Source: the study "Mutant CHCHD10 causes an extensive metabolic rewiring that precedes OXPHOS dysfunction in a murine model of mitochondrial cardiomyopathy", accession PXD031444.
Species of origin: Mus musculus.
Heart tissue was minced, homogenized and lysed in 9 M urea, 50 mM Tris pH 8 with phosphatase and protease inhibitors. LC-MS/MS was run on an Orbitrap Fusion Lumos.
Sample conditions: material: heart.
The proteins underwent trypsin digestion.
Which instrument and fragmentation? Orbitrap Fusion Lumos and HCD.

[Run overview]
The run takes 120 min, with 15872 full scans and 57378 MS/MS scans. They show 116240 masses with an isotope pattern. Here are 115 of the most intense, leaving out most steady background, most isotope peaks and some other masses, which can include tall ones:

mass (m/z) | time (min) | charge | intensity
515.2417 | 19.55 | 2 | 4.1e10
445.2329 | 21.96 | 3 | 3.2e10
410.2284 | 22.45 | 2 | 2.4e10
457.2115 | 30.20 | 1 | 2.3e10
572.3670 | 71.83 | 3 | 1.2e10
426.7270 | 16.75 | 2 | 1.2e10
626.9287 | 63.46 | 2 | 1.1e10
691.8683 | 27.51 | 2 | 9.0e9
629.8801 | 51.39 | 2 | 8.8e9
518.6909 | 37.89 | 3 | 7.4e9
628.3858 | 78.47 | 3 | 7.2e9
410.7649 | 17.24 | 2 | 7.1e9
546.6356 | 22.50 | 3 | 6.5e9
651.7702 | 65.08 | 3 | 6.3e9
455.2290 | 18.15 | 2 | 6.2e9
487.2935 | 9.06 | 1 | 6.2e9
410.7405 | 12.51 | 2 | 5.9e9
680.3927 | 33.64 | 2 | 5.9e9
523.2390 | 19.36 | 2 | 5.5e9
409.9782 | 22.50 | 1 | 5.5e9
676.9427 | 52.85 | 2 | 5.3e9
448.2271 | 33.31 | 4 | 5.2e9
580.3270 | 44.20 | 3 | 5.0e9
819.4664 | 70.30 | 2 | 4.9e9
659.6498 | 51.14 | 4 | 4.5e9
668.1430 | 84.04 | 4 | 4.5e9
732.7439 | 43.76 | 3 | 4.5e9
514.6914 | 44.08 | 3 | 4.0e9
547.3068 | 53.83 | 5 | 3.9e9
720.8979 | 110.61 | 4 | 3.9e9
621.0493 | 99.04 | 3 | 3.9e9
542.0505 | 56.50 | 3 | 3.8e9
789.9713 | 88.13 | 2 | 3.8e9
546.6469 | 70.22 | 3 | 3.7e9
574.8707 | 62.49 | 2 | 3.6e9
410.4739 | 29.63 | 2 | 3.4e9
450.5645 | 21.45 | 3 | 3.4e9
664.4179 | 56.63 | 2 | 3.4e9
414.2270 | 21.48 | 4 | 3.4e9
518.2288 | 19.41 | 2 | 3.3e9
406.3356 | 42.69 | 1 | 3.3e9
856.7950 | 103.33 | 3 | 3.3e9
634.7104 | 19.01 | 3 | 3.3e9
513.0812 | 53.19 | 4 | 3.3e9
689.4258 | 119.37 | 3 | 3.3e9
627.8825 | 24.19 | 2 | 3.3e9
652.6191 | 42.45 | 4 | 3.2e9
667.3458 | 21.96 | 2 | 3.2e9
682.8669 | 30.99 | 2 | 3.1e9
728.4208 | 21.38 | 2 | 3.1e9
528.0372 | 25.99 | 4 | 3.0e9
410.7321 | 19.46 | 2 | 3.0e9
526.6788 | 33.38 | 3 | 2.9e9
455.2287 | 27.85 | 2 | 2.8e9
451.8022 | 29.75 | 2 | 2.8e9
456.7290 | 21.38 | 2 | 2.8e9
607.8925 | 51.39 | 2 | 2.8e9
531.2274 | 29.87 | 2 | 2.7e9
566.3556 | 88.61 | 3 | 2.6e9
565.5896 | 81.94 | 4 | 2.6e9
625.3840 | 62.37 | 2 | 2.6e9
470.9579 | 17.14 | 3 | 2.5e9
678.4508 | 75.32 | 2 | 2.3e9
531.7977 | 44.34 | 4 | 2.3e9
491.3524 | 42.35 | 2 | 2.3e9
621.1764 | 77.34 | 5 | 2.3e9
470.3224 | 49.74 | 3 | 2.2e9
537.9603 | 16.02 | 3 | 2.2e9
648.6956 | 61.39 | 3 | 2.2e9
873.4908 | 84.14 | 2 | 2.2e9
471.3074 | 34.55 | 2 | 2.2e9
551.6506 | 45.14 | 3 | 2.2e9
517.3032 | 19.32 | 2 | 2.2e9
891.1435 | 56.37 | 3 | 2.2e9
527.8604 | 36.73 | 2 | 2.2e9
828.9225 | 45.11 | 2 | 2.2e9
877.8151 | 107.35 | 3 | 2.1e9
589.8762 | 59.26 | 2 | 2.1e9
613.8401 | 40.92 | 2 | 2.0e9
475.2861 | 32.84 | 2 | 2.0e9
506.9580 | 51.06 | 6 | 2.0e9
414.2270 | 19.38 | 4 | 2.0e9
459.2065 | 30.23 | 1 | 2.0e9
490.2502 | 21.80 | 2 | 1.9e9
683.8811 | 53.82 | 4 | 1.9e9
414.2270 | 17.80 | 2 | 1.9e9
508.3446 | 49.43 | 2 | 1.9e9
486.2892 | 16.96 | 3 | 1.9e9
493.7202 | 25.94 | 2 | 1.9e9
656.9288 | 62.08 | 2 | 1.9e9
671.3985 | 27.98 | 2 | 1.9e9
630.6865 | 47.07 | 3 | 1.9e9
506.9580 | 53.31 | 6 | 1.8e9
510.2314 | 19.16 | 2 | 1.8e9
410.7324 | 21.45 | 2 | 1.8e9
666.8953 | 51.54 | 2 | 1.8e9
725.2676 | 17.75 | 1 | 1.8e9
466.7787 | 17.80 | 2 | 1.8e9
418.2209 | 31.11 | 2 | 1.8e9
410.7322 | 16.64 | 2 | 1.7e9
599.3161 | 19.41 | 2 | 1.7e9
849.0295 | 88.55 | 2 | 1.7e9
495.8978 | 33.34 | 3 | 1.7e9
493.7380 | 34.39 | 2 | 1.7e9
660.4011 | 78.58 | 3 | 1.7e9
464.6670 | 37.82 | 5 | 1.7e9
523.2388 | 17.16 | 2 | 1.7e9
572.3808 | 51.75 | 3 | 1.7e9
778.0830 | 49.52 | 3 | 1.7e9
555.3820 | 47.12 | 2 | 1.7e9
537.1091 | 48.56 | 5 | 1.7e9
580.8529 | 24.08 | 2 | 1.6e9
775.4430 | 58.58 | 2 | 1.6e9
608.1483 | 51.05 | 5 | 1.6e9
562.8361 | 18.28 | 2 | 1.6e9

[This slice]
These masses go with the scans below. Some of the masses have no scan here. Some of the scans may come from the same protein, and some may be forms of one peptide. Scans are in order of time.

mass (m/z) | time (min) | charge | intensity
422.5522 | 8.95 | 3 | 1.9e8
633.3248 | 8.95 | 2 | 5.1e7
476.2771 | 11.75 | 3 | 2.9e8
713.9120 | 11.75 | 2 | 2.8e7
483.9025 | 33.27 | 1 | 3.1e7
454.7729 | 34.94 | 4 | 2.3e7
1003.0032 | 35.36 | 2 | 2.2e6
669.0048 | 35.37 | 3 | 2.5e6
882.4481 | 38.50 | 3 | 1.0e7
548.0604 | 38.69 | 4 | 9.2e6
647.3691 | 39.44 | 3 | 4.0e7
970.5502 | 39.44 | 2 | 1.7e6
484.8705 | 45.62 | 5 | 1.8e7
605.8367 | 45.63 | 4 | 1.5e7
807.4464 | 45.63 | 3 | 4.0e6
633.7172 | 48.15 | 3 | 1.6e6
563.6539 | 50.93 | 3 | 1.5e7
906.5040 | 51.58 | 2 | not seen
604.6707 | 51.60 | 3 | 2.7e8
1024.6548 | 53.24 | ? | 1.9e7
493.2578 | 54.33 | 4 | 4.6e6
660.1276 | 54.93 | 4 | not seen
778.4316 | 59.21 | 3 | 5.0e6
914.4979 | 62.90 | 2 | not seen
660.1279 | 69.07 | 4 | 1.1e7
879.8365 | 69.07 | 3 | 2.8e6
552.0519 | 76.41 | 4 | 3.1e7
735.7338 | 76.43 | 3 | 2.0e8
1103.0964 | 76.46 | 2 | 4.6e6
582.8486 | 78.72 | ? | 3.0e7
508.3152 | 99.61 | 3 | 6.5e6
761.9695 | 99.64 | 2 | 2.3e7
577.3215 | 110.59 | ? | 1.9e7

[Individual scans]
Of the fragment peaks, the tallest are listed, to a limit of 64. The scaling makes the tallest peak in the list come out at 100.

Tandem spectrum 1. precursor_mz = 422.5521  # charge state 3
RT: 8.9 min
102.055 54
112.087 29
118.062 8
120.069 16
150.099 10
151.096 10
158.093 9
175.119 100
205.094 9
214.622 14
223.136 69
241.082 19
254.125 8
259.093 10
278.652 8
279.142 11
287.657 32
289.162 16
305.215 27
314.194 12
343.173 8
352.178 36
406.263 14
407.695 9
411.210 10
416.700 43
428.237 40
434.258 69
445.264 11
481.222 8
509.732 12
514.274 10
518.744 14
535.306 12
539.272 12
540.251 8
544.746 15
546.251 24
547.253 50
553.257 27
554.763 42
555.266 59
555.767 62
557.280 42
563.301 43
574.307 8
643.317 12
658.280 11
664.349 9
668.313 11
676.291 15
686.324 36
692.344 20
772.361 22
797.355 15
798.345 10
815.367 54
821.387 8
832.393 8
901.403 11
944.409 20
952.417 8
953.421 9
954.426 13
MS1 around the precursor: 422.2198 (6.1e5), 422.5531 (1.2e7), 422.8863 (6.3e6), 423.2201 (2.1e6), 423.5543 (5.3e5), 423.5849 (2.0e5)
Labelled peaks: Imm-E (102.055) | Imm-R-NH3 (112.087) | y1-NH3 (158.093) | y1 (175.119) | y3-NH3^2 (214.622) | y3^2 (223.136) | int(EE-H2O) (241.082) | int(EE) (259.093) | y4-H2O^2 (278.652) | y4-NH3^2 (279.142) | y4^2 (287.657) | cleaved tag (305.215) | y2-NH3 (314.194) | y5-H2O^2 (343.173) | y5^2 (352.178) | a1 (406.263) | y6-H2O^2 (407.695) | y6^2 (416.700) | y3-NH3 (428.237) | b1 (434.258) | y3 (445.264) | a2 (535.306) | y4-NH3 (557.280) | b2 (563.301) | y4 (574.307) | a3 (664.349) | y5-NH3 (686.324) | b3 (692.344) | y6-NH3 (815.367) | b4 (821.387) | y6 (832.393)
Top candidate: [+304.2071]-EEEENRR
Posterior probability: 99%
Close rivals: none

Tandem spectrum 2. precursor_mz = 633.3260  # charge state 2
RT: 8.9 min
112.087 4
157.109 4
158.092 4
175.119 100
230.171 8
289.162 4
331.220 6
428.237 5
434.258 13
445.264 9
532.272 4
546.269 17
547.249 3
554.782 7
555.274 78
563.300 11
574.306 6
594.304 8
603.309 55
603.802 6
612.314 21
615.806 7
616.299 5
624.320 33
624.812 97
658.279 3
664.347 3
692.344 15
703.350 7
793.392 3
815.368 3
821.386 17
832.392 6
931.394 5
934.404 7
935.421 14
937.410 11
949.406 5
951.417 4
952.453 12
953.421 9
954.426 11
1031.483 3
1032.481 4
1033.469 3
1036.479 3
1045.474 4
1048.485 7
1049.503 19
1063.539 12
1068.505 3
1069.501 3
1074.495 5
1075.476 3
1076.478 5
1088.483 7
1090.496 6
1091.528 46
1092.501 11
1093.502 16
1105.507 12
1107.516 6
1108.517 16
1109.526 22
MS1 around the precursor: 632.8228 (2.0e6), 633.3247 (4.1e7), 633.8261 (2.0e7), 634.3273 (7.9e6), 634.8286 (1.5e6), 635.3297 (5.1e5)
The same neutral mass as scan 1, in a different charge state and at about the same time. The peaks in common include scan 1's b1, b2, b3, b4, y1, y3, y4 and y6.
Labelled peaks: Imm-R-NH3 (112.087) | y1-H2O (157.109) | y1-NH3 (158.092) | y1 (175.119) | y2 (331.220) | y3-NH3 (428.237) | b1 (434.258) | y3 (445.264) | b6^2 (546.269) | b2 (563.300) | y4 (574.306) | p-H2O^2 (624.320) | p-NH3^2 (624.812) | a3 (664.347) | b3 (692.344) | y5 (703.350) | a4 (793.392) | y6-NH3 (815.368) | b4 (821.386) | y6 (832.392) | b5 (935.421) | a6 (1063.539) | b6-NH3 (1074.495) | b6 (1091.528)
Top candidate: [+304.2071]-EEEENRR
Posterior probability: 99%
Close rivals: none

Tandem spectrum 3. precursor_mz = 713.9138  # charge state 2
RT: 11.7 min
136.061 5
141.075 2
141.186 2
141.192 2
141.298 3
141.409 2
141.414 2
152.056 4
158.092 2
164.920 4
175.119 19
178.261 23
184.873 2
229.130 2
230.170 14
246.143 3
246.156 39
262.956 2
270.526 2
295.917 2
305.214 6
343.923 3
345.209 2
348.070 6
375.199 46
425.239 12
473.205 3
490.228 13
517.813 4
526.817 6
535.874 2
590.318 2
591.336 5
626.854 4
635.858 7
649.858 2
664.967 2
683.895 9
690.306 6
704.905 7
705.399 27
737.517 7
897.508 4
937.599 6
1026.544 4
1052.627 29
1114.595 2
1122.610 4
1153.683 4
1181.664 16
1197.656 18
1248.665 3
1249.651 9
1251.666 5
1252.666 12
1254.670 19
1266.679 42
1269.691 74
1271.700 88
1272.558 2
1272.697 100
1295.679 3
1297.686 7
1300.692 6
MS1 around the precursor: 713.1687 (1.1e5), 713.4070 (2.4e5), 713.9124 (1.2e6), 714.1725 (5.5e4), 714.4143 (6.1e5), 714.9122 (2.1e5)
Labelled peaks: y1-NH3 (158.092) | y1 (175.119) | y2-NH3 (229.130) | y2 (246.156) | cleaved tag (305.214) | y3 (375.199) | y4-NH3 (473.205) | y4 (490.228) | b4-H2O^2 (517.813) | b4^2 (526.817) | b5^2 (591.336) | b6^2 (626.854) | y6 (690.306) | p-H2O^2 (704.905) | p-NH3^2 (705.399) | b1 (737.517) | b3 (937.599) | b4 (1052.627) | b5 (1181.664)
Top candidate: [+304.2071]-K[+304.2071]AEDEAR
Posterior probability: 98%
Close rivals: none

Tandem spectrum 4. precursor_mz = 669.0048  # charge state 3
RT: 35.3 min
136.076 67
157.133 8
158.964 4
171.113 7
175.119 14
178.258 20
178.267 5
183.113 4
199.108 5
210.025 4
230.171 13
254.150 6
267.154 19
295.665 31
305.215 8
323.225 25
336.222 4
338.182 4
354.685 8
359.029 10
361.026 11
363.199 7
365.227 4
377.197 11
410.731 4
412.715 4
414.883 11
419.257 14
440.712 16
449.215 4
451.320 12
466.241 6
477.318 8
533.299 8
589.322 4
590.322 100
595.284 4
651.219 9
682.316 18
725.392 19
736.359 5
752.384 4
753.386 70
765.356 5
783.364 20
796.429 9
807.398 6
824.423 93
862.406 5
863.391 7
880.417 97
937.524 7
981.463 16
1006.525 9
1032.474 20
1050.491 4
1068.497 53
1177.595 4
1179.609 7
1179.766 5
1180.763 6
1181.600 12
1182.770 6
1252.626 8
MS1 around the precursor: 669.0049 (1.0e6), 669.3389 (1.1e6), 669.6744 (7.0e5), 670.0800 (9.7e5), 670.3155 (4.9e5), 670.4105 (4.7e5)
Labelled peaks: Imm-Y (136.076) | int(TP-CO) (171.113) | y1 (175.119) | int(TP) (199.108) | cleaved tag (305.215) | y2 (338.182) | b1 (419.257) | y7^2 (440.712) | y3-NH3 (449.215) | y3 (466.241) | b2 (533.299) | b3 (590.322) | y4 (595.284) | y5 (682.316) | a4 (725.392) | b4-NH3 (736.359) | b4 (753.386) | y6-H2O (765.356) | y6 (783.364) | a5 (796.429) | b5-NH3 (807.398) | b5 (824.423) | y7-H2O (862.406) | y7-NH3 (863.391) | y7 (880.417) | y8 (981.463) | b7-H2O (1006.525) | y9-H2O (1050.491) | y9 (1068.497) | y11 (1252.626)
Top candidate: [+304.2071]-NNGYAISTPTSEQYR
Posterior probability: 99%
Close rivals: none

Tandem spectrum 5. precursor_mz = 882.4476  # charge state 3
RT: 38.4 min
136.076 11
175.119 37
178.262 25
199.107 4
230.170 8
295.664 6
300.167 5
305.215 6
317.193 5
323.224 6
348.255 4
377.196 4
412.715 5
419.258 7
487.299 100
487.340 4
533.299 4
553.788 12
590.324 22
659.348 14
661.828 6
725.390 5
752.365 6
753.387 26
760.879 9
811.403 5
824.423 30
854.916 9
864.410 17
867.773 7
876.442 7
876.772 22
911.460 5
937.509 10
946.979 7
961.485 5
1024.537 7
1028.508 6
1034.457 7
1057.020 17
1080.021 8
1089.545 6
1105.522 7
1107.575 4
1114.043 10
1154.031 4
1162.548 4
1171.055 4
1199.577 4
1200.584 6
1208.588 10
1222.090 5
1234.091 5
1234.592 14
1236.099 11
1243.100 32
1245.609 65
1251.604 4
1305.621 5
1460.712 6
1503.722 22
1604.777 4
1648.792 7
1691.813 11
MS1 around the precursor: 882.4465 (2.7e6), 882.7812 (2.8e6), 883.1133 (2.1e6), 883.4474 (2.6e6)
Compared with scan 4, the neutral mass is about 640.33 Da heavier. Shared peaks include that scan's b1, b2, b3, b4, b5 and y1. Shifted by that mass, divided by the ion's charge: that scan's y7^2 to 760.879 (y14^2 here).
Labelled peaks: Imm-Y (136.076) | y1 (175.119) | int(TP) (199.107) | y3-NH3 (300.167) | cleaved tag (305.215) | y3 (317.193) | int(YRG) (377.196) | b1 (419.258) | y5 (487.299) | b2 (533.299) | y10^2 (553.788) | b3 (590.324) | y7 (659.348) | y12^2 (661.828) | a4 (725.390) | y14-NH3^2 (752.365) | b4 (753.387) | y14^2 (760.879) | y15^2 (811.403) | b5 (824.423) | y16^2 (854.916) | p-H2O^3 (876.442) | p-NH3^3 (876.772) | y17^2 (911.460) | b6 (937.509) | y18^2 (946.979) | y9-NH3 (961.485) | b7 (1024.537) | y19^2 (1028.508) | y20^2 (1057.020) | b17^2 (1080.021) | y10-NH3 (1089.545) | y21-NH3^2 (1105.522) | b8-H2O (1107.575) | y21^2 (1114.043) | b20^2 (1200.584) | y12-NH3 (1305.621) | y14-NH3 (1503.722) | y15-NH3 (1604.777) | y16-NH3 (1691.813)
Top candidate: [+304.2071]-NNGYAISTPTSEQYRGDGIAAR
Posterior probability: 99%
Close rivals: none

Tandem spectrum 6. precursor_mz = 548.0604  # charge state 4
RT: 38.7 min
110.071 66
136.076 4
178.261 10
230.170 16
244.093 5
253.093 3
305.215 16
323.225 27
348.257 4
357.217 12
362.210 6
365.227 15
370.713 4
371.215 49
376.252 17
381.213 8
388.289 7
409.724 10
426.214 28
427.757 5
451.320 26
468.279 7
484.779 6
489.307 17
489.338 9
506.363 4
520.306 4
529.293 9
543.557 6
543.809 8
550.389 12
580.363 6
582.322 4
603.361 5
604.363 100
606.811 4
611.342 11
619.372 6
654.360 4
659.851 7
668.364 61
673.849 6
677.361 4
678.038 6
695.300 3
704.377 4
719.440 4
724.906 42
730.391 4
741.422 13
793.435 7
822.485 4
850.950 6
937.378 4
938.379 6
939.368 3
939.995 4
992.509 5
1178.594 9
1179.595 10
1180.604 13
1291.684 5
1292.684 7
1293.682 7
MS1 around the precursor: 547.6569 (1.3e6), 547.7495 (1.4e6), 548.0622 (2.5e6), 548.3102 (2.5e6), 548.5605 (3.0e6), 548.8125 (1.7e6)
Labelled peaks: Imm-H (110.071) | int(NE) (244.093) | int(DH) (253.093) | cleaved tag (305.215) | a1 (348.257) | b4-H2O^2 (362.210) | b4^2 (371.215) | b1 (376.252) | b5^2 (427.757) | y1 (451.320) | b6^2 (484.779) | y5^2 (489.307) | b2 (489.338) | y10^3 (529.293) | p-H2O^4 (543.557) | p-NH3^4 (543.809) | y2 (580.363) | b3 (604.363) | b8^2 (606.811) | y7^2 (611.342) | y8-NH3^2 (659.851) | y8^2 (668.364) | y3-NH3 (719.440) | y9^2 (724.906) | b4 (741.422) | y10^2 (793.435) | y11^2 (850.950)
Top candidate: [+304.2071]-AIDHLNEDQLREK[+304.2071]
Posterior probability: 99%
Close rivals: none

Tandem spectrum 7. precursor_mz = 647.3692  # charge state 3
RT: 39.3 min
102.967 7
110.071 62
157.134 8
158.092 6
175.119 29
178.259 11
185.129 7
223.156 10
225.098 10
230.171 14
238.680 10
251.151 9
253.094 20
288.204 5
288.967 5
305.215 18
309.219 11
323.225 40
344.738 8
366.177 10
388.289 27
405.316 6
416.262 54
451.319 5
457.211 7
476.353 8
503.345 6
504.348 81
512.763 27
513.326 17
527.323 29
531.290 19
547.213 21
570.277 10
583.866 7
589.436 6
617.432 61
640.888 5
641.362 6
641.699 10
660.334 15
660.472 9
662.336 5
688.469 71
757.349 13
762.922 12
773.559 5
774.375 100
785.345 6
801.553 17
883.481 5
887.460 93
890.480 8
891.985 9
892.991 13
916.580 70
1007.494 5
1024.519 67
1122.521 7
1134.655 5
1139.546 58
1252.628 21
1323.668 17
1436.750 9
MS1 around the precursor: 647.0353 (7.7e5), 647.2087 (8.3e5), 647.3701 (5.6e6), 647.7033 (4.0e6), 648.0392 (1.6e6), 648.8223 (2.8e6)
Labelled peaks: Imm-H (110.071) | int(AL-CO) (157.134) | y1-NH3 (158.092) | y1 (175.119) | int(AL) (185.129) | int(HL-CO) (223.156) | int(DH-CO) (225.098) | int(HL) (251.151) | int(DH) (253.094) | y2 (288.204) | cleaved tag (305.215) | b3^2 (309.219) | b4^2 (344.738) | int(IDH) (366.177) | a1 (405.316) | y3 (416.262) | a2 (476.353) | b2 (504.348) | y8^2 (512.763) | b7^2 (527.323) | y4 (531.290) | y9^2 (570.277) | b8^2 (583.866) | a3 (589.436) | b3 (617.432) | b9^2 (640.888) | p-H2O^3 (641.362) | p-NH3^3 (641.699) | y5 (660.334) | a4 (660.472) | y11^2 (662.336) | b4 (688.469) | y6-NH3 (757.349) | b11^2 (762.922) | a5 (773.559) | y6 (774.375) | b5 (801.553) | y7 (887.460) | b6 (916.580) | y8-NH3 (1007.494) | y8 (1024.519) | y9-NH3 (1122.521) | y9 (1139.546) | y10 (1252.628) | y11 (1323.668) | y12 (1436.750)
Top candidate: [+304.2071]-KALAIDHLNEDQLR
Posterior probability: 80%
Close rivals: K[+304.2071]ALAIDHLNEDQLR - 20%
The peaks do not settle the modification site.

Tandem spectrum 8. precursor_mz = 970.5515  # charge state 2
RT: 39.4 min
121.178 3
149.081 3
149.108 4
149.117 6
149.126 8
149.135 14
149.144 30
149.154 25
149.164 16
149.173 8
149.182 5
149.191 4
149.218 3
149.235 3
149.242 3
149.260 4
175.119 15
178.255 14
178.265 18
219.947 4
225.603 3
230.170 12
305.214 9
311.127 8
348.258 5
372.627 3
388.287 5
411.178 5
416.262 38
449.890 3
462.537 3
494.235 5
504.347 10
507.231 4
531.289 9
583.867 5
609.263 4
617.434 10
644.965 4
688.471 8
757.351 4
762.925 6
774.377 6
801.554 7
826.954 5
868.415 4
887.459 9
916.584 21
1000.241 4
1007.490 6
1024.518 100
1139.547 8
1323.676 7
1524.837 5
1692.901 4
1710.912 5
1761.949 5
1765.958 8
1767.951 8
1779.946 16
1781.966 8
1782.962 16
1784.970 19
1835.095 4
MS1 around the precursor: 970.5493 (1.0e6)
Labelled peaks: y1 (175.119) | cleaved tag (305.214) | y3 (416.262) | int(HLNE) (494.235) | b2 (504.347) | y4 (531.289) | b8^2 (583.867) | b3 (617.434) | b4 (688.471) | y6-NH3 (757.351) | b11^2 (762.925) | y6 (774.377) | b5 (801.554) | b12^2 (826.954) | y7 (887.459) | b6 (916.584) | y8-NH3 (1007.490) | y8 (1024.518) | y9 (1139.547) | y11 (1323.676) | b11 (1524.837) | b13 (1765.958)
Top candidate: K[+304.2071]ALAIDHLNEDQLR
Posterior probability: 50%
Close rivals: [+304.2071]-KALAIDHLNEDQLR - 45%
The peaks do not settle the modification site.

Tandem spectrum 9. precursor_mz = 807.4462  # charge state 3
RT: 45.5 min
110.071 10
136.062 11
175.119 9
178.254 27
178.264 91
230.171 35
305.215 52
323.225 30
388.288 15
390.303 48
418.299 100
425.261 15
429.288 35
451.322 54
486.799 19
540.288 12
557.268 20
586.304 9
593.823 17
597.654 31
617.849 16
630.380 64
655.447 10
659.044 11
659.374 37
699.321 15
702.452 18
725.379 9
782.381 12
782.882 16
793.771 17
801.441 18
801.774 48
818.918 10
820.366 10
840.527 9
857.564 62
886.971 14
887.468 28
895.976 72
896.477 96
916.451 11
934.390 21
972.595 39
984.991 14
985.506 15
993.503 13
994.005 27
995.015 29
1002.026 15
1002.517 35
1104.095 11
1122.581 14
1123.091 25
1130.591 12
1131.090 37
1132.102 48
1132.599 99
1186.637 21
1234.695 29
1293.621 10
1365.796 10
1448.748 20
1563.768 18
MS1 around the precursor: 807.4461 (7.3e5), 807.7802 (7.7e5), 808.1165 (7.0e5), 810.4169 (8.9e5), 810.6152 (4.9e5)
Labelled peaks: Imm-H (110.071) | cleaved tag (305.215) | a1 (390.303) | b1 (418.299) | y4^2 (429.288) | y1 (451.322) | y5^2 (486.799) | b8^2 (593.823) | y12^3 (597.654) | y7^2 (617.849) | b3 (630.380) | b11^2 (782.381) | b11^2 isotope (782.882) | p-H2O^3 (801.441) | p-NH3^3 (801.774) | y4-NH3 (840.527) | y4 (857.564) | y12-H2O^2 (886.971) | y12-NH3^2 (887.468) | y12^2 (895.976) | y12^2 isotope (896.477) | y5 (972.595) | b14^2 (985.506) | y14-NH3^2 (993.503) | y14-NH3^2 isotope (994.005) | y14^2 (1002.026) | b8 (1186.637) | y7 (1234.695) | b10 (1448.748) | b11 (1563.768)
Top candidate: [+304.2071]-IPDGERVDFDDIHRK[+304.2071]
Posterior probability: 90%
Close rivals: none

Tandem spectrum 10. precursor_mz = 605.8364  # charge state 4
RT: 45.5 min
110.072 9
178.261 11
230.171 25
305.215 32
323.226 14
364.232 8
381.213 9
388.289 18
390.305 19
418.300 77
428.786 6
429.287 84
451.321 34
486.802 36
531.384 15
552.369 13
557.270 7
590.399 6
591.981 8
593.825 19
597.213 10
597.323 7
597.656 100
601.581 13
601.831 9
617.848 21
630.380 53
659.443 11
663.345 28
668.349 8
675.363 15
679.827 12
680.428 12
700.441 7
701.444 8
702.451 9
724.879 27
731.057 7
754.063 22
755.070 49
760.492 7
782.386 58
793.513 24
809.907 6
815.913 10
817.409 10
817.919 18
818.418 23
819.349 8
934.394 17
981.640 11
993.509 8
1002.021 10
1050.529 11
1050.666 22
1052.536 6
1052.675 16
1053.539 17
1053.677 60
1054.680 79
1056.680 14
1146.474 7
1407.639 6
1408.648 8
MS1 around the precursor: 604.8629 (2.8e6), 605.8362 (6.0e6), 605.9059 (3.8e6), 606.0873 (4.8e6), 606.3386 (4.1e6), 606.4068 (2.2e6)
Same neutral mass as scan 9, in a different charge state and at about the same time. Shared peaks include that scan's b8^2, b11^2, y1, y4^2, y5^2, y7^2, y12^3 and y14^2.
Labelled peaks: Imm-H (110.072) | cleaved tag (305.215) | y3-NH3^2 (364.232) | a1 (390.305) | b1 (418.300) | y4^2 (429.287) | y1 (451.321) | y5^2 (486.802) | y2-NH3 (590.399) | b8^2 (593.825) | y12^3 (597.656) | p-NH3^4 (601.581) | p-NH3^4 isotope (601.831) | y7^2 (617.848) | b3 (630.380) | y14^3 (668.349) | y8^2 (675.363) | b10^2 (724.879) | b11^2 (782.386) | y14-NH3^2 (993.509) | y14^2 (1002.021)
Top candidate: [+304.2071]-IPDGERVDFDDIHRK[+304.2071]
Posterior probability: 99%
Close rivals: none

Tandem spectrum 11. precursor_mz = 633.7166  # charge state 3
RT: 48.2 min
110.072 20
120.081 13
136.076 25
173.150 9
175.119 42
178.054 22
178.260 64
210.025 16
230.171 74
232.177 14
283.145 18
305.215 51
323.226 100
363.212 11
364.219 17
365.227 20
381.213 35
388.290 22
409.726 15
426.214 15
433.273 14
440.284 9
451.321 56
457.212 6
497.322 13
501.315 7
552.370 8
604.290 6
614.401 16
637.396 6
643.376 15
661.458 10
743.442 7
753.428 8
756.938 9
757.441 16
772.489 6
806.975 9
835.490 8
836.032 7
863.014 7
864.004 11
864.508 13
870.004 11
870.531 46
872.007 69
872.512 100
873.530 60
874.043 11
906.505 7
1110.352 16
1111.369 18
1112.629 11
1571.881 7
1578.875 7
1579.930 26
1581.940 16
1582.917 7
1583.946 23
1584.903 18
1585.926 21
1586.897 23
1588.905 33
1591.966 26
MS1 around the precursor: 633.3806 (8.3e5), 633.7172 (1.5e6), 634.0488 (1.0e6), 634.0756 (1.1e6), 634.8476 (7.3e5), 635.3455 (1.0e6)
Labelled peaks: Imm-Y (136.076) | y1 (175.119) | cleaved tag (305.215) | b1 (433.273) | b3^2 (497.322) | y4 (501.315) | y5 (614.401) | b5^2 (643.376) | y6 (743.442) | b7^2 (756.938) | b7^2 isotope (757.441) | b9^2 (863.014) | y7 (906.505)
Top candidate: [+304.2071]-QQK[+304.2071]YEINVLR
Posterior probability: 90%
Close rivals: none

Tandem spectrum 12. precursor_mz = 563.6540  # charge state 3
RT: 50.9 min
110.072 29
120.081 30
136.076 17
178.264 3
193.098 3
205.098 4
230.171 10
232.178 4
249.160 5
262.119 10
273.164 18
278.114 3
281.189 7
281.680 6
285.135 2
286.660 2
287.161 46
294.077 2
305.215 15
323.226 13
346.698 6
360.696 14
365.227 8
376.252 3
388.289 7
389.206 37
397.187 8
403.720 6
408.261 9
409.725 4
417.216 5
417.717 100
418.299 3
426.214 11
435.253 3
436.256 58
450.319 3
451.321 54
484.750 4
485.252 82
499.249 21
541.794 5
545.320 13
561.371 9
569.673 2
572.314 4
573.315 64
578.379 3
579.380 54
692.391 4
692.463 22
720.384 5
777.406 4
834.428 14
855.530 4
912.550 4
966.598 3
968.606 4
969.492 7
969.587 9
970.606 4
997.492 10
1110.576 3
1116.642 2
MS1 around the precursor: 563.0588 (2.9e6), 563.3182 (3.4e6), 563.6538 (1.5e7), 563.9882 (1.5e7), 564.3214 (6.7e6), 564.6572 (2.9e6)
Labelled peaks: Imm-H (110.072) | Imm-F (120.081) | Imm-Y (136.076) | int(FG) (205.098) | int(FGG) (262.119) | int(GGY) (278.114) | y2-NH3^2 (281.680) | int(HF) (285.135) | b2^2 (287.161) | cleaved tag (305.215) | b3^2 (360.696) | b4^2 (389.206) | a1 (408.261) | b5^2 (417.717) | b1 (436.256) | y1 (451.321) | b6^2 (499.249) | a2 (545.320) | y2-H2O (561.371) | b2 (573.315) | y2 (579.380) | a3 (692.391) | y3 (692.463) | b3 (720.384) | b4 (777.406) | b5 (834.428) | y4 (855.530) | y5 (912.550) | a6 (969.492) | b6 (997.492) | b7 (1110.576) | y7 (1116.642)
Top candidate: [+304.2071]-MHFGGYIQK[+304.2071]
Posterior probability: 99%
Close rivals: none

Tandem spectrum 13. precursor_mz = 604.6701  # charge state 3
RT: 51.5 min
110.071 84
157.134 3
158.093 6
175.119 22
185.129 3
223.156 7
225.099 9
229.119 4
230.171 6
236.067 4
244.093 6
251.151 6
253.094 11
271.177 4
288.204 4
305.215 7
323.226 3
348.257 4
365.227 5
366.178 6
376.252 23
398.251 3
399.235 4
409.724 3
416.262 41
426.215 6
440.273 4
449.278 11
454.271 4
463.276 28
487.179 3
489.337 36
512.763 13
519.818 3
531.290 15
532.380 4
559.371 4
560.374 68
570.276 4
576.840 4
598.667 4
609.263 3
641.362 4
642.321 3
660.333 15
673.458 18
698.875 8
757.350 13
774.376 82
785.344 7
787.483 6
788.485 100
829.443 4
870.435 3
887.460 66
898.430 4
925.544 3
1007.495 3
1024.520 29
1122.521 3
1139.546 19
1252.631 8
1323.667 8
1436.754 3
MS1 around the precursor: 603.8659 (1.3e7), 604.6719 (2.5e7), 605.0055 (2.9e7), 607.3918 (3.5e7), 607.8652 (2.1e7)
Labelled peaks: Imm-H (110.071) | int(LA-CO) (157.134) | y1-NH3 (158.093) | y1 (175.119) | int(LA) (185.129) | int(HL-CO) (223.156) | int(DH-CO) (225.099) | int(ID) (229.119) | int(NE) (244.093) | int(HL) (251.151) | int(DH) (253.094) | y2-NH3 (271.177) | y2 (288.204) | cleaved tag (305.215) | a1 (348.257) | int(IDH) (366.178) | b1 (376.252) | y3-H2O (398.251) | y3-NH3 (399.235) | y3 (416.262) | b6-H2O^2 (454.271) | b6^2 (463.276) | int(NEDQ) (487.179) | b2 (489.337) | y8^2 (512.763) | b7^2 (519.818) | y4 (531.290) | a3 (532.380) | b3 (560.374) | y9^2 (570.276) | b8^2 (576.840) | p-H2O^3 (598.667) | b9^2 (641.362) | y5-H2O (642.321) | y5 (660.333) | b4 (673.458) | b10^2 (698.875) | y6-NH3 (757.350) | y6 (774.376) | b5 (788.485) | y7-NH3 (870.435) | y7 (887.460) | b6 (925.544) | y8-NH3 (1007.495) | y8 (1024.520) | y9-NH3 (1122.521) | y9 (1139.546) | y10 (1252.631) | y11 (1323.667) | y12 (1436.754)
Top candidate: [+304.2071]-ALAIDHLNEDQLR
Posterior probability: 99%
Close rivals: none

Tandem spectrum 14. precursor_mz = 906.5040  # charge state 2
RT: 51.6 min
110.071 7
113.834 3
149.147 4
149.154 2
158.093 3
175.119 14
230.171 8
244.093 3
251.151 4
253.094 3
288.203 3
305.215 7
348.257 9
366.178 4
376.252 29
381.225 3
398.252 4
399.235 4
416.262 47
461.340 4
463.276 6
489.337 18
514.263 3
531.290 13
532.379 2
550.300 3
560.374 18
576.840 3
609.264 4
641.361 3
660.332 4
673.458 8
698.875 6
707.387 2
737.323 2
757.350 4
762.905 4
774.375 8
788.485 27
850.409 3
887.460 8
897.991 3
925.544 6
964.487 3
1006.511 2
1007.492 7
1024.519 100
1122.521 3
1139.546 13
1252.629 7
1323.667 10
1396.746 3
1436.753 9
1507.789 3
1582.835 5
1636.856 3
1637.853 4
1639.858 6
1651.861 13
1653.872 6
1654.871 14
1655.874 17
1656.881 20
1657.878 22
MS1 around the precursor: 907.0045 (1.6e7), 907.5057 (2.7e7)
The same neutral mass as scan 13, in a different charge state and at about the same time. Shared peaks include that scan's y5, y6, y7, y8, y9, y10, y11 and y12.
Labelled peaks: Imm-H (110.071) | y1-NH3 (158.093) | y1 (175.119) | int(NE) (244.093) | int(HL) (251.151) | int(DH) (253.094) | y2 (288.203) | cleaved tag (305.215) | a1 (348.257) | int(IDH) (366.178) | b1 (376.252) | y3-H2O (398.252) | y3-NH3 (399.235) | y3 (416.262) | a2 (461.340) | b6^2 (463.276) | b2 (489.337) | y4-NH3 (514.263) | y4 (531.290) | a3 (532.379) | b3 (560.374) | b8^2 (576.840) | b9^2 (641.361) | y5 (660.332) | b4 (673.458) | b10^2 (698.875) | y6-NH3 (757.350) | b11^2 (762.905) | y6 (774.375) | b5 (788.485) | y7 (887.460) | p-NH3^2 (897.991) | b6 (925.544) | y8-H2O (1006.511) | y8-NH3 (1007.492) | y8 (1024.519) | y9-NH3 (1122.521) | y9 (1139.546) | y10 (1252.629) | y11 (1323.667) | b10 (1396.746) | y12 (1436.753)
Top candidate: [+304.2071]-ALAIDHLNEDQLR
Posterior probability: 99%
Close rivals: none

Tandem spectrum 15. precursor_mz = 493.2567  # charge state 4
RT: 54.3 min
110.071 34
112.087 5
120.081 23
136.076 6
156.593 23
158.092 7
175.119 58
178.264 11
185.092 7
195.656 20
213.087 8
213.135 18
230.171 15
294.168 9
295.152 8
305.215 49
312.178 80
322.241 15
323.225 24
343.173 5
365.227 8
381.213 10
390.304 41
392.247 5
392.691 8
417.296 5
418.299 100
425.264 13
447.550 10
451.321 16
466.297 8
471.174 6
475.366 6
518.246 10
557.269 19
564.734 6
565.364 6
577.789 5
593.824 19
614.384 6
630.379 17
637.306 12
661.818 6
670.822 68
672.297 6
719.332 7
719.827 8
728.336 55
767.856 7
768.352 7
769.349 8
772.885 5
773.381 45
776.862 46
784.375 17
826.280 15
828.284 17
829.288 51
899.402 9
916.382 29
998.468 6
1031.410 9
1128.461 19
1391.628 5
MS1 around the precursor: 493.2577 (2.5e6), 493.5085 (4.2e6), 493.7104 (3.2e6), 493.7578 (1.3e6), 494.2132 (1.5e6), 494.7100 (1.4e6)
Labelled peaks: Imm-H (110.071) | Imm-R-NH3 (112.087) | Imm-F (120.081) | y2^2 (156.593) | y1-NH3 (158.092) | y1 (175.119) | int(PD-CO) (185.092) | int(PD) (213.087) | y3^2 (213.135) | y2-H2O (294.168) | y2-NH3 (295.152) | cleaved tag (305.215) | y2 (312.178) | int(GER) (343.173) | a1 (390.304) | y6^2 (392.691) | b1 (418.299) | y3 (425.264) | y11^3 (447.550) | y13^3 (518.246) | y9^2 (577.789) | b8^2 (593.824) | b3 (630.379) | y5 (637.306) | y11-H2O^2 (661.818) | y11^2 (670.822) | y12-H2O^2 (719.332) | y12-NH3^2 (719.827) | y12^2 (728.336) | y13-H2O^2 (767.856) | y13-NH3^2 (768.352) | b11^2 (773.381) | y13^2 (776.862) | y6 (784.375) | y7 (899.402) | y8 (998.468)
Top candidate: [+304.2071]-IPDGERVDFDD[-18.0106]IHR
Posterior probability: 45%
Close rivals: [+304.2071]-IPDGERVDFD[-18.0106]DIHR - 45%
The peaks do not settle the modification site.

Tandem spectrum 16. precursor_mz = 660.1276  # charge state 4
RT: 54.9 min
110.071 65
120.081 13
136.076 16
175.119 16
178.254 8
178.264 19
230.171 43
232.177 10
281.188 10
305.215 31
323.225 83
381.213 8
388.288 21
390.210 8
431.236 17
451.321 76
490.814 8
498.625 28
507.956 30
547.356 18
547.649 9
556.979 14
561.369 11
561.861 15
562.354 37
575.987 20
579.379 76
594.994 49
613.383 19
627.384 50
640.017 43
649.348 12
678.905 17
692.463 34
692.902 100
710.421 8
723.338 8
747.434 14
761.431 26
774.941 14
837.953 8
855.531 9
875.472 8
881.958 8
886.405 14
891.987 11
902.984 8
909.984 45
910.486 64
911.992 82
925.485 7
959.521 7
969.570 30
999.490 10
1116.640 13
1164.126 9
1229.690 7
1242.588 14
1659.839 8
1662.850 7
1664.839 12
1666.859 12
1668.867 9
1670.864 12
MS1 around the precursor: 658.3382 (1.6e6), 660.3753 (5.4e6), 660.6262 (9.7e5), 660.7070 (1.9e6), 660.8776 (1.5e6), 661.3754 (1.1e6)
Against scan 12, the neutral mass is about 948.54 Da heavier. Shared peaks include scan 12's y1, y2, y3, y4 and y7. Shifted by that mass, divided by the ion's charge: scan 12's b2^2 to 761.431 (b8^2 here), b5^2 to 891.987 (b11^2 here).
Labelled peaks: Imm-H (110.071) | Imm-F (120.081) | Imm-Y (136.076) | cleaved tag (305.215) | y1 (451.321) | b8^3 (507.956) | b9^3 (556.979) | y2-H2O (561.369) | b5^2 (561.861) | y2-NH3 (562.354) | b10^3 (575.987) | y2 (579.379) | b11^3 (594.994) | b6^2 (627.384) | b12^3 (649.348) | y3 (692.463) | b7^2 (692.902) | b8^2 (761.431) | y4 (855.531) | b11^2 (891.987) | y6 (969.570) | y7 (1116.640)
Top candidate: [+304.2071]-K[+304.2071]ALSNMMHFGGYIQK[+304.2071]
Posterior probability: 99%
Close rivals: none
Probable second peptide in the scan: [+304.2071]-K[+304.2071]GWLYYEAGQR (3+), giving y1 (175.119) | y4 (431.236) | y6 (723.338) | y7 (886.405) | y8 (999.490) | y10 (1242.588)

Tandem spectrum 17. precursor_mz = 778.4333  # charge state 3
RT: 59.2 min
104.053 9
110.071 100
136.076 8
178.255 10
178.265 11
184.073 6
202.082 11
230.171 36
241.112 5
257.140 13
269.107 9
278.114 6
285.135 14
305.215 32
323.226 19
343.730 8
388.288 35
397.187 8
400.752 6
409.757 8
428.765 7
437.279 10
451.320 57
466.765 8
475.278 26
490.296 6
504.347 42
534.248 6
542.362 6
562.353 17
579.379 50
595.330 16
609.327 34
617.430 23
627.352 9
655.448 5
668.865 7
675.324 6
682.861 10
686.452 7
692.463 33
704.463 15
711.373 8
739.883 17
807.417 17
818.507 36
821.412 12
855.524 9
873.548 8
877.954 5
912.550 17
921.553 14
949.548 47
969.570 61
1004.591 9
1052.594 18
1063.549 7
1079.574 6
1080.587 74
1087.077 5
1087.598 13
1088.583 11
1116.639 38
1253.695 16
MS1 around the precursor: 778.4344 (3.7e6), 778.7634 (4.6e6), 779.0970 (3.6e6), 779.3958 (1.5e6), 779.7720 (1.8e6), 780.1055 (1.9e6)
Compared with scan 16, this peptide measures about 304.20 Da lighter. Recurring here: that scan's y1, y2, y3, y4, y6 and y7. Moved by the same mass, divided by the ion's charge: scan 16's b5^2 to 409.757, b6^2 to 475.278, b8^2 to 609.327, b11^2 to 739.883.
Labelled peaks: Imm-M (104.053) | Imm-H (110.071) | Imm-Y (136.076) | int(SN-H2O) (184.073) | int(SN) (202.082) | int(MH-CO) (241.112) | int(HF-CO) (257.140) | int(MH) (269.107) | int(GGY) (278.114) | int(HF) (285.135) | cleaved tag (305.215) | b4-H2O^2 (343.730) | b5-H2O^2 (400.752) | b5^2 (409.757) | y1 (451.320) | b6-NH3^2 (466.765) | b6^2 (475.278) | b2 (504.347) | y2-NH3 (562.353) | y2 (579.379) | b8^2 (609.327) | b3 (617.430) | y8^2 (627.352) | b9^2 (682.861) | b4-H2O (686.452) | y3 (692.463) | b4 (704.463) | b10^2 (711.373) | b11^2 (739.883) | b5 (818.507) | b12^2 (821.412) | y4 (855.524) | b13^2 (877.954) | y5 (912.550) | a6 (921.553) | b6 (949.548) | y6 (969.570) | a7 (1052.594) | b7 (1080.587) | y7 (1116.639) | y8 (1253.695)
Top candidate: K[+304.2071]ALSNMMHFGGYIQK[+304.2071]
Posterior probability: 55%
Close rivals: [+304.2071]-KALSNMMHFGGYIQK[+304.2071] - 40%
The peaks do not settle the modification site.

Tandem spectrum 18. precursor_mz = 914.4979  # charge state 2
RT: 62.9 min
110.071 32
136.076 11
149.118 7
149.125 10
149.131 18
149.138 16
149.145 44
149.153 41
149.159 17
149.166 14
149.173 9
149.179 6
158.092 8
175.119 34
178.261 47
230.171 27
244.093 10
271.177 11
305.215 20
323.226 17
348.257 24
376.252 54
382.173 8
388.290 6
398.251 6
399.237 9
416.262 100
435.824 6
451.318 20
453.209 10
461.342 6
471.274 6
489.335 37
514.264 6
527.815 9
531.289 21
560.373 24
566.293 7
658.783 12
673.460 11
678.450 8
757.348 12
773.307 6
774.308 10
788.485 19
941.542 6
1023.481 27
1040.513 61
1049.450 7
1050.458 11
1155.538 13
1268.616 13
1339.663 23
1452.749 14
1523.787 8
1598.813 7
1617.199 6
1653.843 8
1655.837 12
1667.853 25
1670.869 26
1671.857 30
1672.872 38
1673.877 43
Against scan 14, this peptide measures about 15.99 Da heavier. Recurring here: scan 14's b1, b2, b3, b4, b5, y1, y3 and y4. Shifted by that mass, divided by the ion's charge: that scan's b6 to 941.542, b6^2 to 471.274, y8 to 1040.513, y9 to 1155.538, y10 to 1268.616.
Labelled peaks: Imm-H (110.071) | y1-NH3 (158.092) | y1 (175.119) | int(NE) (244.093) | y2-NH3 (271.177) | cleaved tag (305.215) | a1 (348.257) | b1 (376.252) | int(IDH[+15.9949]) (382.173) | y3-H2O (398.251) | y3-NH3 (399.237) | y3 (416.262) | int(AIDH[+15.9949]) (453.209) | a2 (461.342) | b6^2 (471.274) | b2 (489.335) | y4-NH3 (514.264) | b7^2 (527.815) | y4 (531.289) | b3 (560.373) | b4 (673.460) | y6-NH3 (757.348) | b5 (788.485) | b6 (941.542) | y8-NH3 (1023.481) | y8 (1040.513) | y9 (1155.538) | y10 (1268.616) | y11 (1339.663) | y12 (1452.749)
Top candidate: [+304.2071]-ALAIDH[+15.9949]LNEDQLR
Posterior probability: 90%
Close rivals: none

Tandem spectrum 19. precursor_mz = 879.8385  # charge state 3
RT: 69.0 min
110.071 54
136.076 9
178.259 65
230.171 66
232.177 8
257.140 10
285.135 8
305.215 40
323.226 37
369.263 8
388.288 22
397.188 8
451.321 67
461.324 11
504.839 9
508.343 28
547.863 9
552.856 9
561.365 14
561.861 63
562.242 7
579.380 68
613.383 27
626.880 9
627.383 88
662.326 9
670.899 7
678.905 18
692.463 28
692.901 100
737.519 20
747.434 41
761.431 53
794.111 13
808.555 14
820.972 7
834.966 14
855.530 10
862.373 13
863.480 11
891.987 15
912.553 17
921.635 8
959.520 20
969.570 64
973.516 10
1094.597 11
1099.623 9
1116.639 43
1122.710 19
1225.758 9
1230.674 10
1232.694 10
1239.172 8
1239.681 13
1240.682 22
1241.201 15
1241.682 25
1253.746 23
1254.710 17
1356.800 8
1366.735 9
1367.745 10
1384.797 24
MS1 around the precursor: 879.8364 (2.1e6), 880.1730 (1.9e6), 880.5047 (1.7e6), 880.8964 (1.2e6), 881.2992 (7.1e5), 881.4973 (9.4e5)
Same neutral mass as scan 16, in a different charge state, but 14 min later. Recurring here: scan 16's b8^2, b11^2, y1, y2, y3, y4, y6 and y7.
Labelled peaks: Imm-H (110.071) | Imm-Y (136.076) | int(HF-CO) (257.140) | int(HF) (285.135) | cleaved tag (305.215) | b1^2 (369.263) | y1 (451.321) | b3^2 (461.324) | b4^2 (504.839) | b5-H2O^2 (552.856) | y2-H2O (561.365) | b5^2 (561.861) | y2 (579.380) | b6^2 (627.383) | y3 (692.463) | b7^2 (692.901) | b1 (737.519) | b8^2 (761.431) | b2 (808.555) | b9^2 (834.966) | y4 (855.530) | b10^2 (863.480) | b11^2 (891.987) | y5 (912.553) | b3 (921.635) | y6 (969.570) | b12^2 (973.516) | y7 (1116.639) | b5 (1122.710) | a6 (1225.758) | b6 (1253.746) | a7 (1356.800) | b7 (1384.797)
Top candidate: [+304.2071]-K[+304.2071]ALSNMMHFGGYIQK[+304.2071]
Posterior probability: 99%
Close rivals: none

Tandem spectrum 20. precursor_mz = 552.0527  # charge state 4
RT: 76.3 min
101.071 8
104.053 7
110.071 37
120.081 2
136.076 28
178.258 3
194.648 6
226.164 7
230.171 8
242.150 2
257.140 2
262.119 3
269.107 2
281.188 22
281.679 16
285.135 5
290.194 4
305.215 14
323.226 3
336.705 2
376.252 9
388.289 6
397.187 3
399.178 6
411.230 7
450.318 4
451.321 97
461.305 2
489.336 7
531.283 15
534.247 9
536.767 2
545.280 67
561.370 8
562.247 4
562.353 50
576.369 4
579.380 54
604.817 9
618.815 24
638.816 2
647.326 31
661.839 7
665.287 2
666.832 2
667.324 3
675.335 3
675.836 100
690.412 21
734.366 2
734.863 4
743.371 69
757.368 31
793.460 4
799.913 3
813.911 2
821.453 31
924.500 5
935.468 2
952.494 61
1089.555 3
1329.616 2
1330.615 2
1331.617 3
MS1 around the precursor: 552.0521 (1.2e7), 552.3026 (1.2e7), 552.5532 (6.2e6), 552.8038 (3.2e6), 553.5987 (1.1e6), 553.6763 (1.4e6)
Against scan 16, the neutral mass is about 432.30 Da lighter. The peaks in common include scan 16's y1 and y2. Shifted by that mass, divided by the ion's charge: scan 16's b8^2 to 545.280 (b7^2 here), b11^2 to 675.836 (b10^2 here).
Labelled peaks: Imm-Q (101.071) | Imm-M (104.053) | Imm-H (110.071) | Imm-F (120.081) | Imm-Y (136.076) | y1^2 (226.164) | int(IQ) (242.150) | int(HF-CO) (257.140) | int(FGG) (262.119) | int(MH) (269.107) | y2-NH3^2 (281.679) | int(HF) (285.135) | y2^2 (290.194) | cleaved tag (305.215) | b1 (376.252) | int(HFGG) (399.178) | y1 (451.321) | b2 (489.336) | b7-NH3^2 (536.767) | b7^2 (545.280) | y2-H2O (561.370) | y2-NH3 (562.353) | b3 (576.369) | y2 (579.380) | b8^2 (618.815) | b9-NH3^2 (638.816) | b9^2 (647.326) | b10-H2O^2 (666.832) | b10-NH3^2 (667.324) | b10^2 (675.836) | b4 (690.412) | b11^2 (757.368) | a5 (793.460) | b12^2 (813.911) | b5 (821.453) | a6 (924.500) | b6-NH3 (935.468) | b6 (952.494) | b7 (1089.555)
Top candidate: [+304.2071]-ALSNMMHFGGYIQK[+304.2071]
Posterior probability: 99%
Close rivals: none

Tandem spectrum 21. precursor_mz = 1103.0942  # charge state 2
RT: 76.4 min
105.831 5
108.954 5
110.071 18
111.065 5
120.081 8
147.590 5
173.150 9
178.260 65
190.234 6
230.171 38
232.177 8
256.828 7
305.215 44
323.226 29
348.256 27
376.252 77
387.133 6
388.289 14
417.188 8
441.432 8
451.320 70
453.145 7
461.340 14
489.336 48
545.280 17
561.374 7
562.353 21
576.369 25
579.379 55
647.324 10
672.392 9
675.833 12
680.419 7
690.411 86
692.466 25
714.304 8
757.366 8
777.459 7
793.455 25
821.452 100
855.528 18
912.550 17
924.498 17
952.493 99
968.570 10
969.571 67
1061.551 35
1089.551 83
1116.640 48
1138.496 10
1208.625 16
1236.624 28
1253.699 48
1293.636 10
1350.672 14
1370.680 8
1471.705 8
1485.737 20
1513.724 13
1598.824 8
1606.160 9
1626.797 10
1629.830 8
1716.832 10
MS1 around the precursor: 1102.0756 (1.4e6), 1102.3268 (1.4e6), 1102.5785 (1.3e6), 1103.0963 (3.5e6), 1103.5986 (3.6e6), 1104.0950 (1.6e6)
Same neutral mass as scan 20, in a different charge state and at about the same time. Recurring here: scan 20's b6, b7, b7^2, b9^2, b10^2, b11^2, y1 and y2.
Labelled peaks: Imm-H (110.071) | Imm-F (120.081) | cleaved tag (305.215) | a1 (348.256) | b1 (376.252) | y1 (451.320) | a2 (461.340) | b2 (489.336) | b7^2 (545.280) | y2-NH3 (562.353) | b3 (576.369) | y2 (579.379) | b9^2 (647.324) | b10^2 (675.833) | b4 (690.411) | y3 (692.466) | b11^2 (757.366) | a5 (793.455) | b5 (821.452) | y4 (855.528) | y5 (912.550) | a6 (924.498) | b6 (952.493) | y6 (969.571) | a7 (1061.551) | b7 (1089.551) | y7 (1116.640) | a8 (1208.625) | b8 (1236.624) | y8 (1253.699) | b9 (1293.636) | b10 (1350.672) | a11 (1485.737) | b11 (1513.724) | y11 (1629.830)
Top candidate: [+304.2071]-ALSNMMHFGGYIQK[+304.2071]
Posterior probability: 99%
Close rivals: none

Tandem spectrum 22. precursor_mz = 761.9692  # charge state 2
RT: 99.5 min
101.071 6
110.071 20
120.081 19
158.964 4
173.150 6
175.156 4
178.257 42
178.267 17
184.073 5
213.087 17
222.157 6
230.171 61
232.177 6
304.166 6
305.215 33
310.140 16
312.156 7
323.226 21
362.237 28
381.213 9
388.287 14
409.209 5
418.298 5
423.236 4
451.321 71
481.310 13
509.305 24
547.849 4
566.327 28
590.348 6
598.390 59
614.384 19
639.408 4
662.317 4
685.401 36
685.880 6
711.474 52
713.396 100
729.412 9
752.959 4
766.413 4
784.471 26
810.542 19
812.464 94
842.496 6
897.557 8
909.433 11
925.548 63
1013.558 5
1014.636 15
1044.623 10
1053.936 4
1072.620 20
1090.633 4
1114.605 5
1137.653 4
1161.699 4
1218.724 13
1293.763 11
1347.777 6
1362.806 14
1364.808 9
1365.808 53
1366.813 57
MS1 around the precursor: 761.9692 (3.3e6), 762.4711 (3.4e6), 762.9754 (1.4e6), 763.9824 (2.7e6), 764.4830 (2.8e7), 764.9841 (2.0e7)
Labelled peaks: Imm-F (120.081) | int(GFV) (304.166) | cleaved tag (305.215) | b1 (362.237) | y1 (451.321) | a2 (481.310) | b2 (509.305) | b3 (566.327) | y2 (598.390) | a4 (685.401) | y3 (711.474) | b4 (713.396) | p-H2O^2 (752.959) | a5 (784.471) | y4 (810.542) | b5 (812.464) | a6 (897.557) | b6 (925.548) | y6 (1014.636) | a7 (1044.623) | b7 (1072.620) | y7 (1161.699)
Top candidate: [+304.2071]-GFGFVLFK[+304.2071]
Posterior probability: 99%
Close rivals: none

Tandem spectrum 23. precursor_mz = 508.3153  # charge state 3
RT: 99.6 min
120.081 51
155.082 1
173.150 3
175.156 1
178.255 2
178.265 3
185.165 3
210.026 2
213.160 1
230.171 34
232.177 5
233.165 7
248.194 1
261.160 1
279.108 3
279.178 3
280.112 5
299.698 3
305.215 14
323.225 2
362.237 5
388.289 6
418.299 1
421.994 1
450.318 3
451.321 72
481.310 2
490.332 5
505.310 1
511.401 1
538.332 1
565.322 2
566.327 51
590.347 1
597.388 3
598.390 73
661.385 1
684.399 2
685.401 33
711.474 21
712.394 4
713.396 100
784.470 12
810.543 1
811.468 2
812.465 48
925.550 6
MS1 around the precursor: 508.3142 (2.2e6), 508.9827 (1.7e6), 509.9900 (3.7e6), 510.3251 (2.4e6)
The same neutral mass as scan 22, at another charge and at about the same time. The peaks in common include scan 22's b3, b4, b5, b6, y1, y2, y3 and y4.
Labelled peaks: Imm-F (120.081) | int(VL-CO) (185.165) | int(VL) (213.160) | int(LF-CO) (233.165) | int(LF) (261.160) | y2^2 (299.698) | cleaved tag (305.215) | b1 (362.237) | y1 (451.321) | a2 (481.310) | a3 (538.332) | b3 (566.327) | y2 (598.390) | a4 (685.401) | y3 (711.474) | b4 (713.396) | a5 (784.470) | y4 (810.543) | b5 (812.465) | b6 (925.550)
Top candidate: [+304.2071]-GFGFVLFK[+304.2071]
Posterior probability: 99%
Close rivals: none

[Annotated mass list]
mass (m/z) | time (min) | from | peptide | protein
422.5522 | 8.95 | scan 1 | [+304.2071]-EEEENRR | Tnnt2
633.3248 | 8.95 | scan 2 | [+304.2071]-EEEENRR | Tnnt2
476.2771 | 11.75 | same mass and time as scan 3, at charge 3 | [+304.2071]-K[+304.2071]AEDEAR | Tnnt2
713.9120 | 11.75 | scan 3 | [+304.2071]-K[+304.2071]AEDEAR | Tnnt2
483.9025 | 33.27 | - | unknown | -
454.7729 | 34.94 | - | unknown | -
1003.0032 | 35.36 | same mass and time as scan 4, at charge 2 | [+304.2071]-NNGYAISTPTSEQYR | Bckdha
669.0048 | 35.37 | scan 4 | [+304.2071]-NNGYAISTPTSEQYR | Bckdha
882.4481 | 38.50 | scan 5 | [+304.2071]-NNGYAISTPTSEQYRGDGIAAR | Bckdha
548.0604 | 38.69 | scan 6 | [+304.2071]-AIDHLNEDQLREK[+304.2071] | Tnnt2
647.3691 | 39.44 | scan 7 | [+304.2071]-KALAIDHLNEDQLR (site uncertain) | Tnnt2
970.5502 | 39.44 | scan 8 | K[+304.2071]ALAIDHLNEDQLR (site uncertain) | Tnnt2
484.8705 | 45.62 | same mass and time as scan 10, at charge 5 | [+304.2071]-IPDGERVDFDDIHRK[+304.2071] | Tnnt2
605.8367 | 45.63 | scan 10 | [+304.2071]-IPDGERVDFDDIHRK[+304.2071] | Tnnt2
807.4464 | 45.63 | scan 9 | [+304.2071]-IPDGERVDFDDIHRK[+304.2071] | Tnnt2
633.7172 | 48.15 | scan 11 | [+304.2071]-QQK[+304.2071]YEINVLR | Tnnt2
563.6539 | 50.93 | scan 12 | [+304.2071]-MHFGGYIQK[+304.2071] | Tnnt2
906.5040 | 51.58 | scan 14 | [+304.2071]-ALAIDHLNEDQLR | Tnnt2
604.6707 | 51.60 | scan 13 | [+304.2071]-ALAIDHLNEDQLR | Tnnt2
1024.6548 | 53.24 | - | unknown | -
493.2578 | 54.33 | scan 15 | [+304.2071]-IPDGERVDFDD[-18.0106]IHR (site uncertain) | Tnnt2
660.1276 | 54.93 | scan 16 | [+304.2071]-K[+304.2071]ALSNMMHFGGYIQK[+304.2071] | Tnnt2
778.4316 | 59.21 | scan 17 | K[+304.2071]ALSNMMHFGGYIQK[+304.2071] (site uncertain) | Tnnt2
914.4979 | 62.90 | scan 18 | [+304.2071]-ALAIDH[+15.9949]LNEDQLR | Tnnt2
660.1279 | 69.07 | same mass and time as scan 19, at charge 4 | [+304.2071]-K[+304.2071]ALSNMMHFGGYIQK[+304.2071] | Tnnt2
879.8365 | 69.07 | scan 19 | [+304.2071]-K[+304.2071]ALSNMMHFGGYIQK[+304.2071] | Tnnt2
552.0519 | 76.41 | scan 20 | [+304.2071]-ALSNMMHFGGYIQK[+304.2071] | Tnnt2
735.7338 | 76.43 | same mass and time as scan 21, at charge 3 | [+304.2071]-ALSNMMHFGGYIQK[+304.2071] | Tnnt2
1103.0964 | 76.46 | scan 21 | [+304.2071]-ALSNMMHFGGYIQK[+304.2071] | Tnnt2
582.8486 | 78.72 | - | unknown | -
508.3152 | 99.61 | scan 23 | [+304.2071]-GFGFVLFK[+304.2071] | Hnrnpd (or a close relative)
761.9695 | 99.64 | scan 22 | [+304.2071]-GFGFVLFK[+304.2071] | Hnrnpd (or a close relative)
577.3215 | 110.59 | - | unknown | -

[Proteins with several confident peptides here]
- Scans 1, 2, 3, 6, 7, 8, 9, 10, 11, 12, 13, 14, 15, 16, 17, 18, 19, 20 and 21: 11 peptides of Troponin T, cardiac muscle (Tnnt2, P50752). These scans cover residues 92-106, 173-186, 189-203, 230-245 and 269-278 of its 301 residues.
- Scans 4 and 5: 2 peptides of 2-oxoisovalerate dehydrogenase subunit alpha, mitochondrial (Bckdha, P50136). These scans cover residues 263-284 of its 442 residues.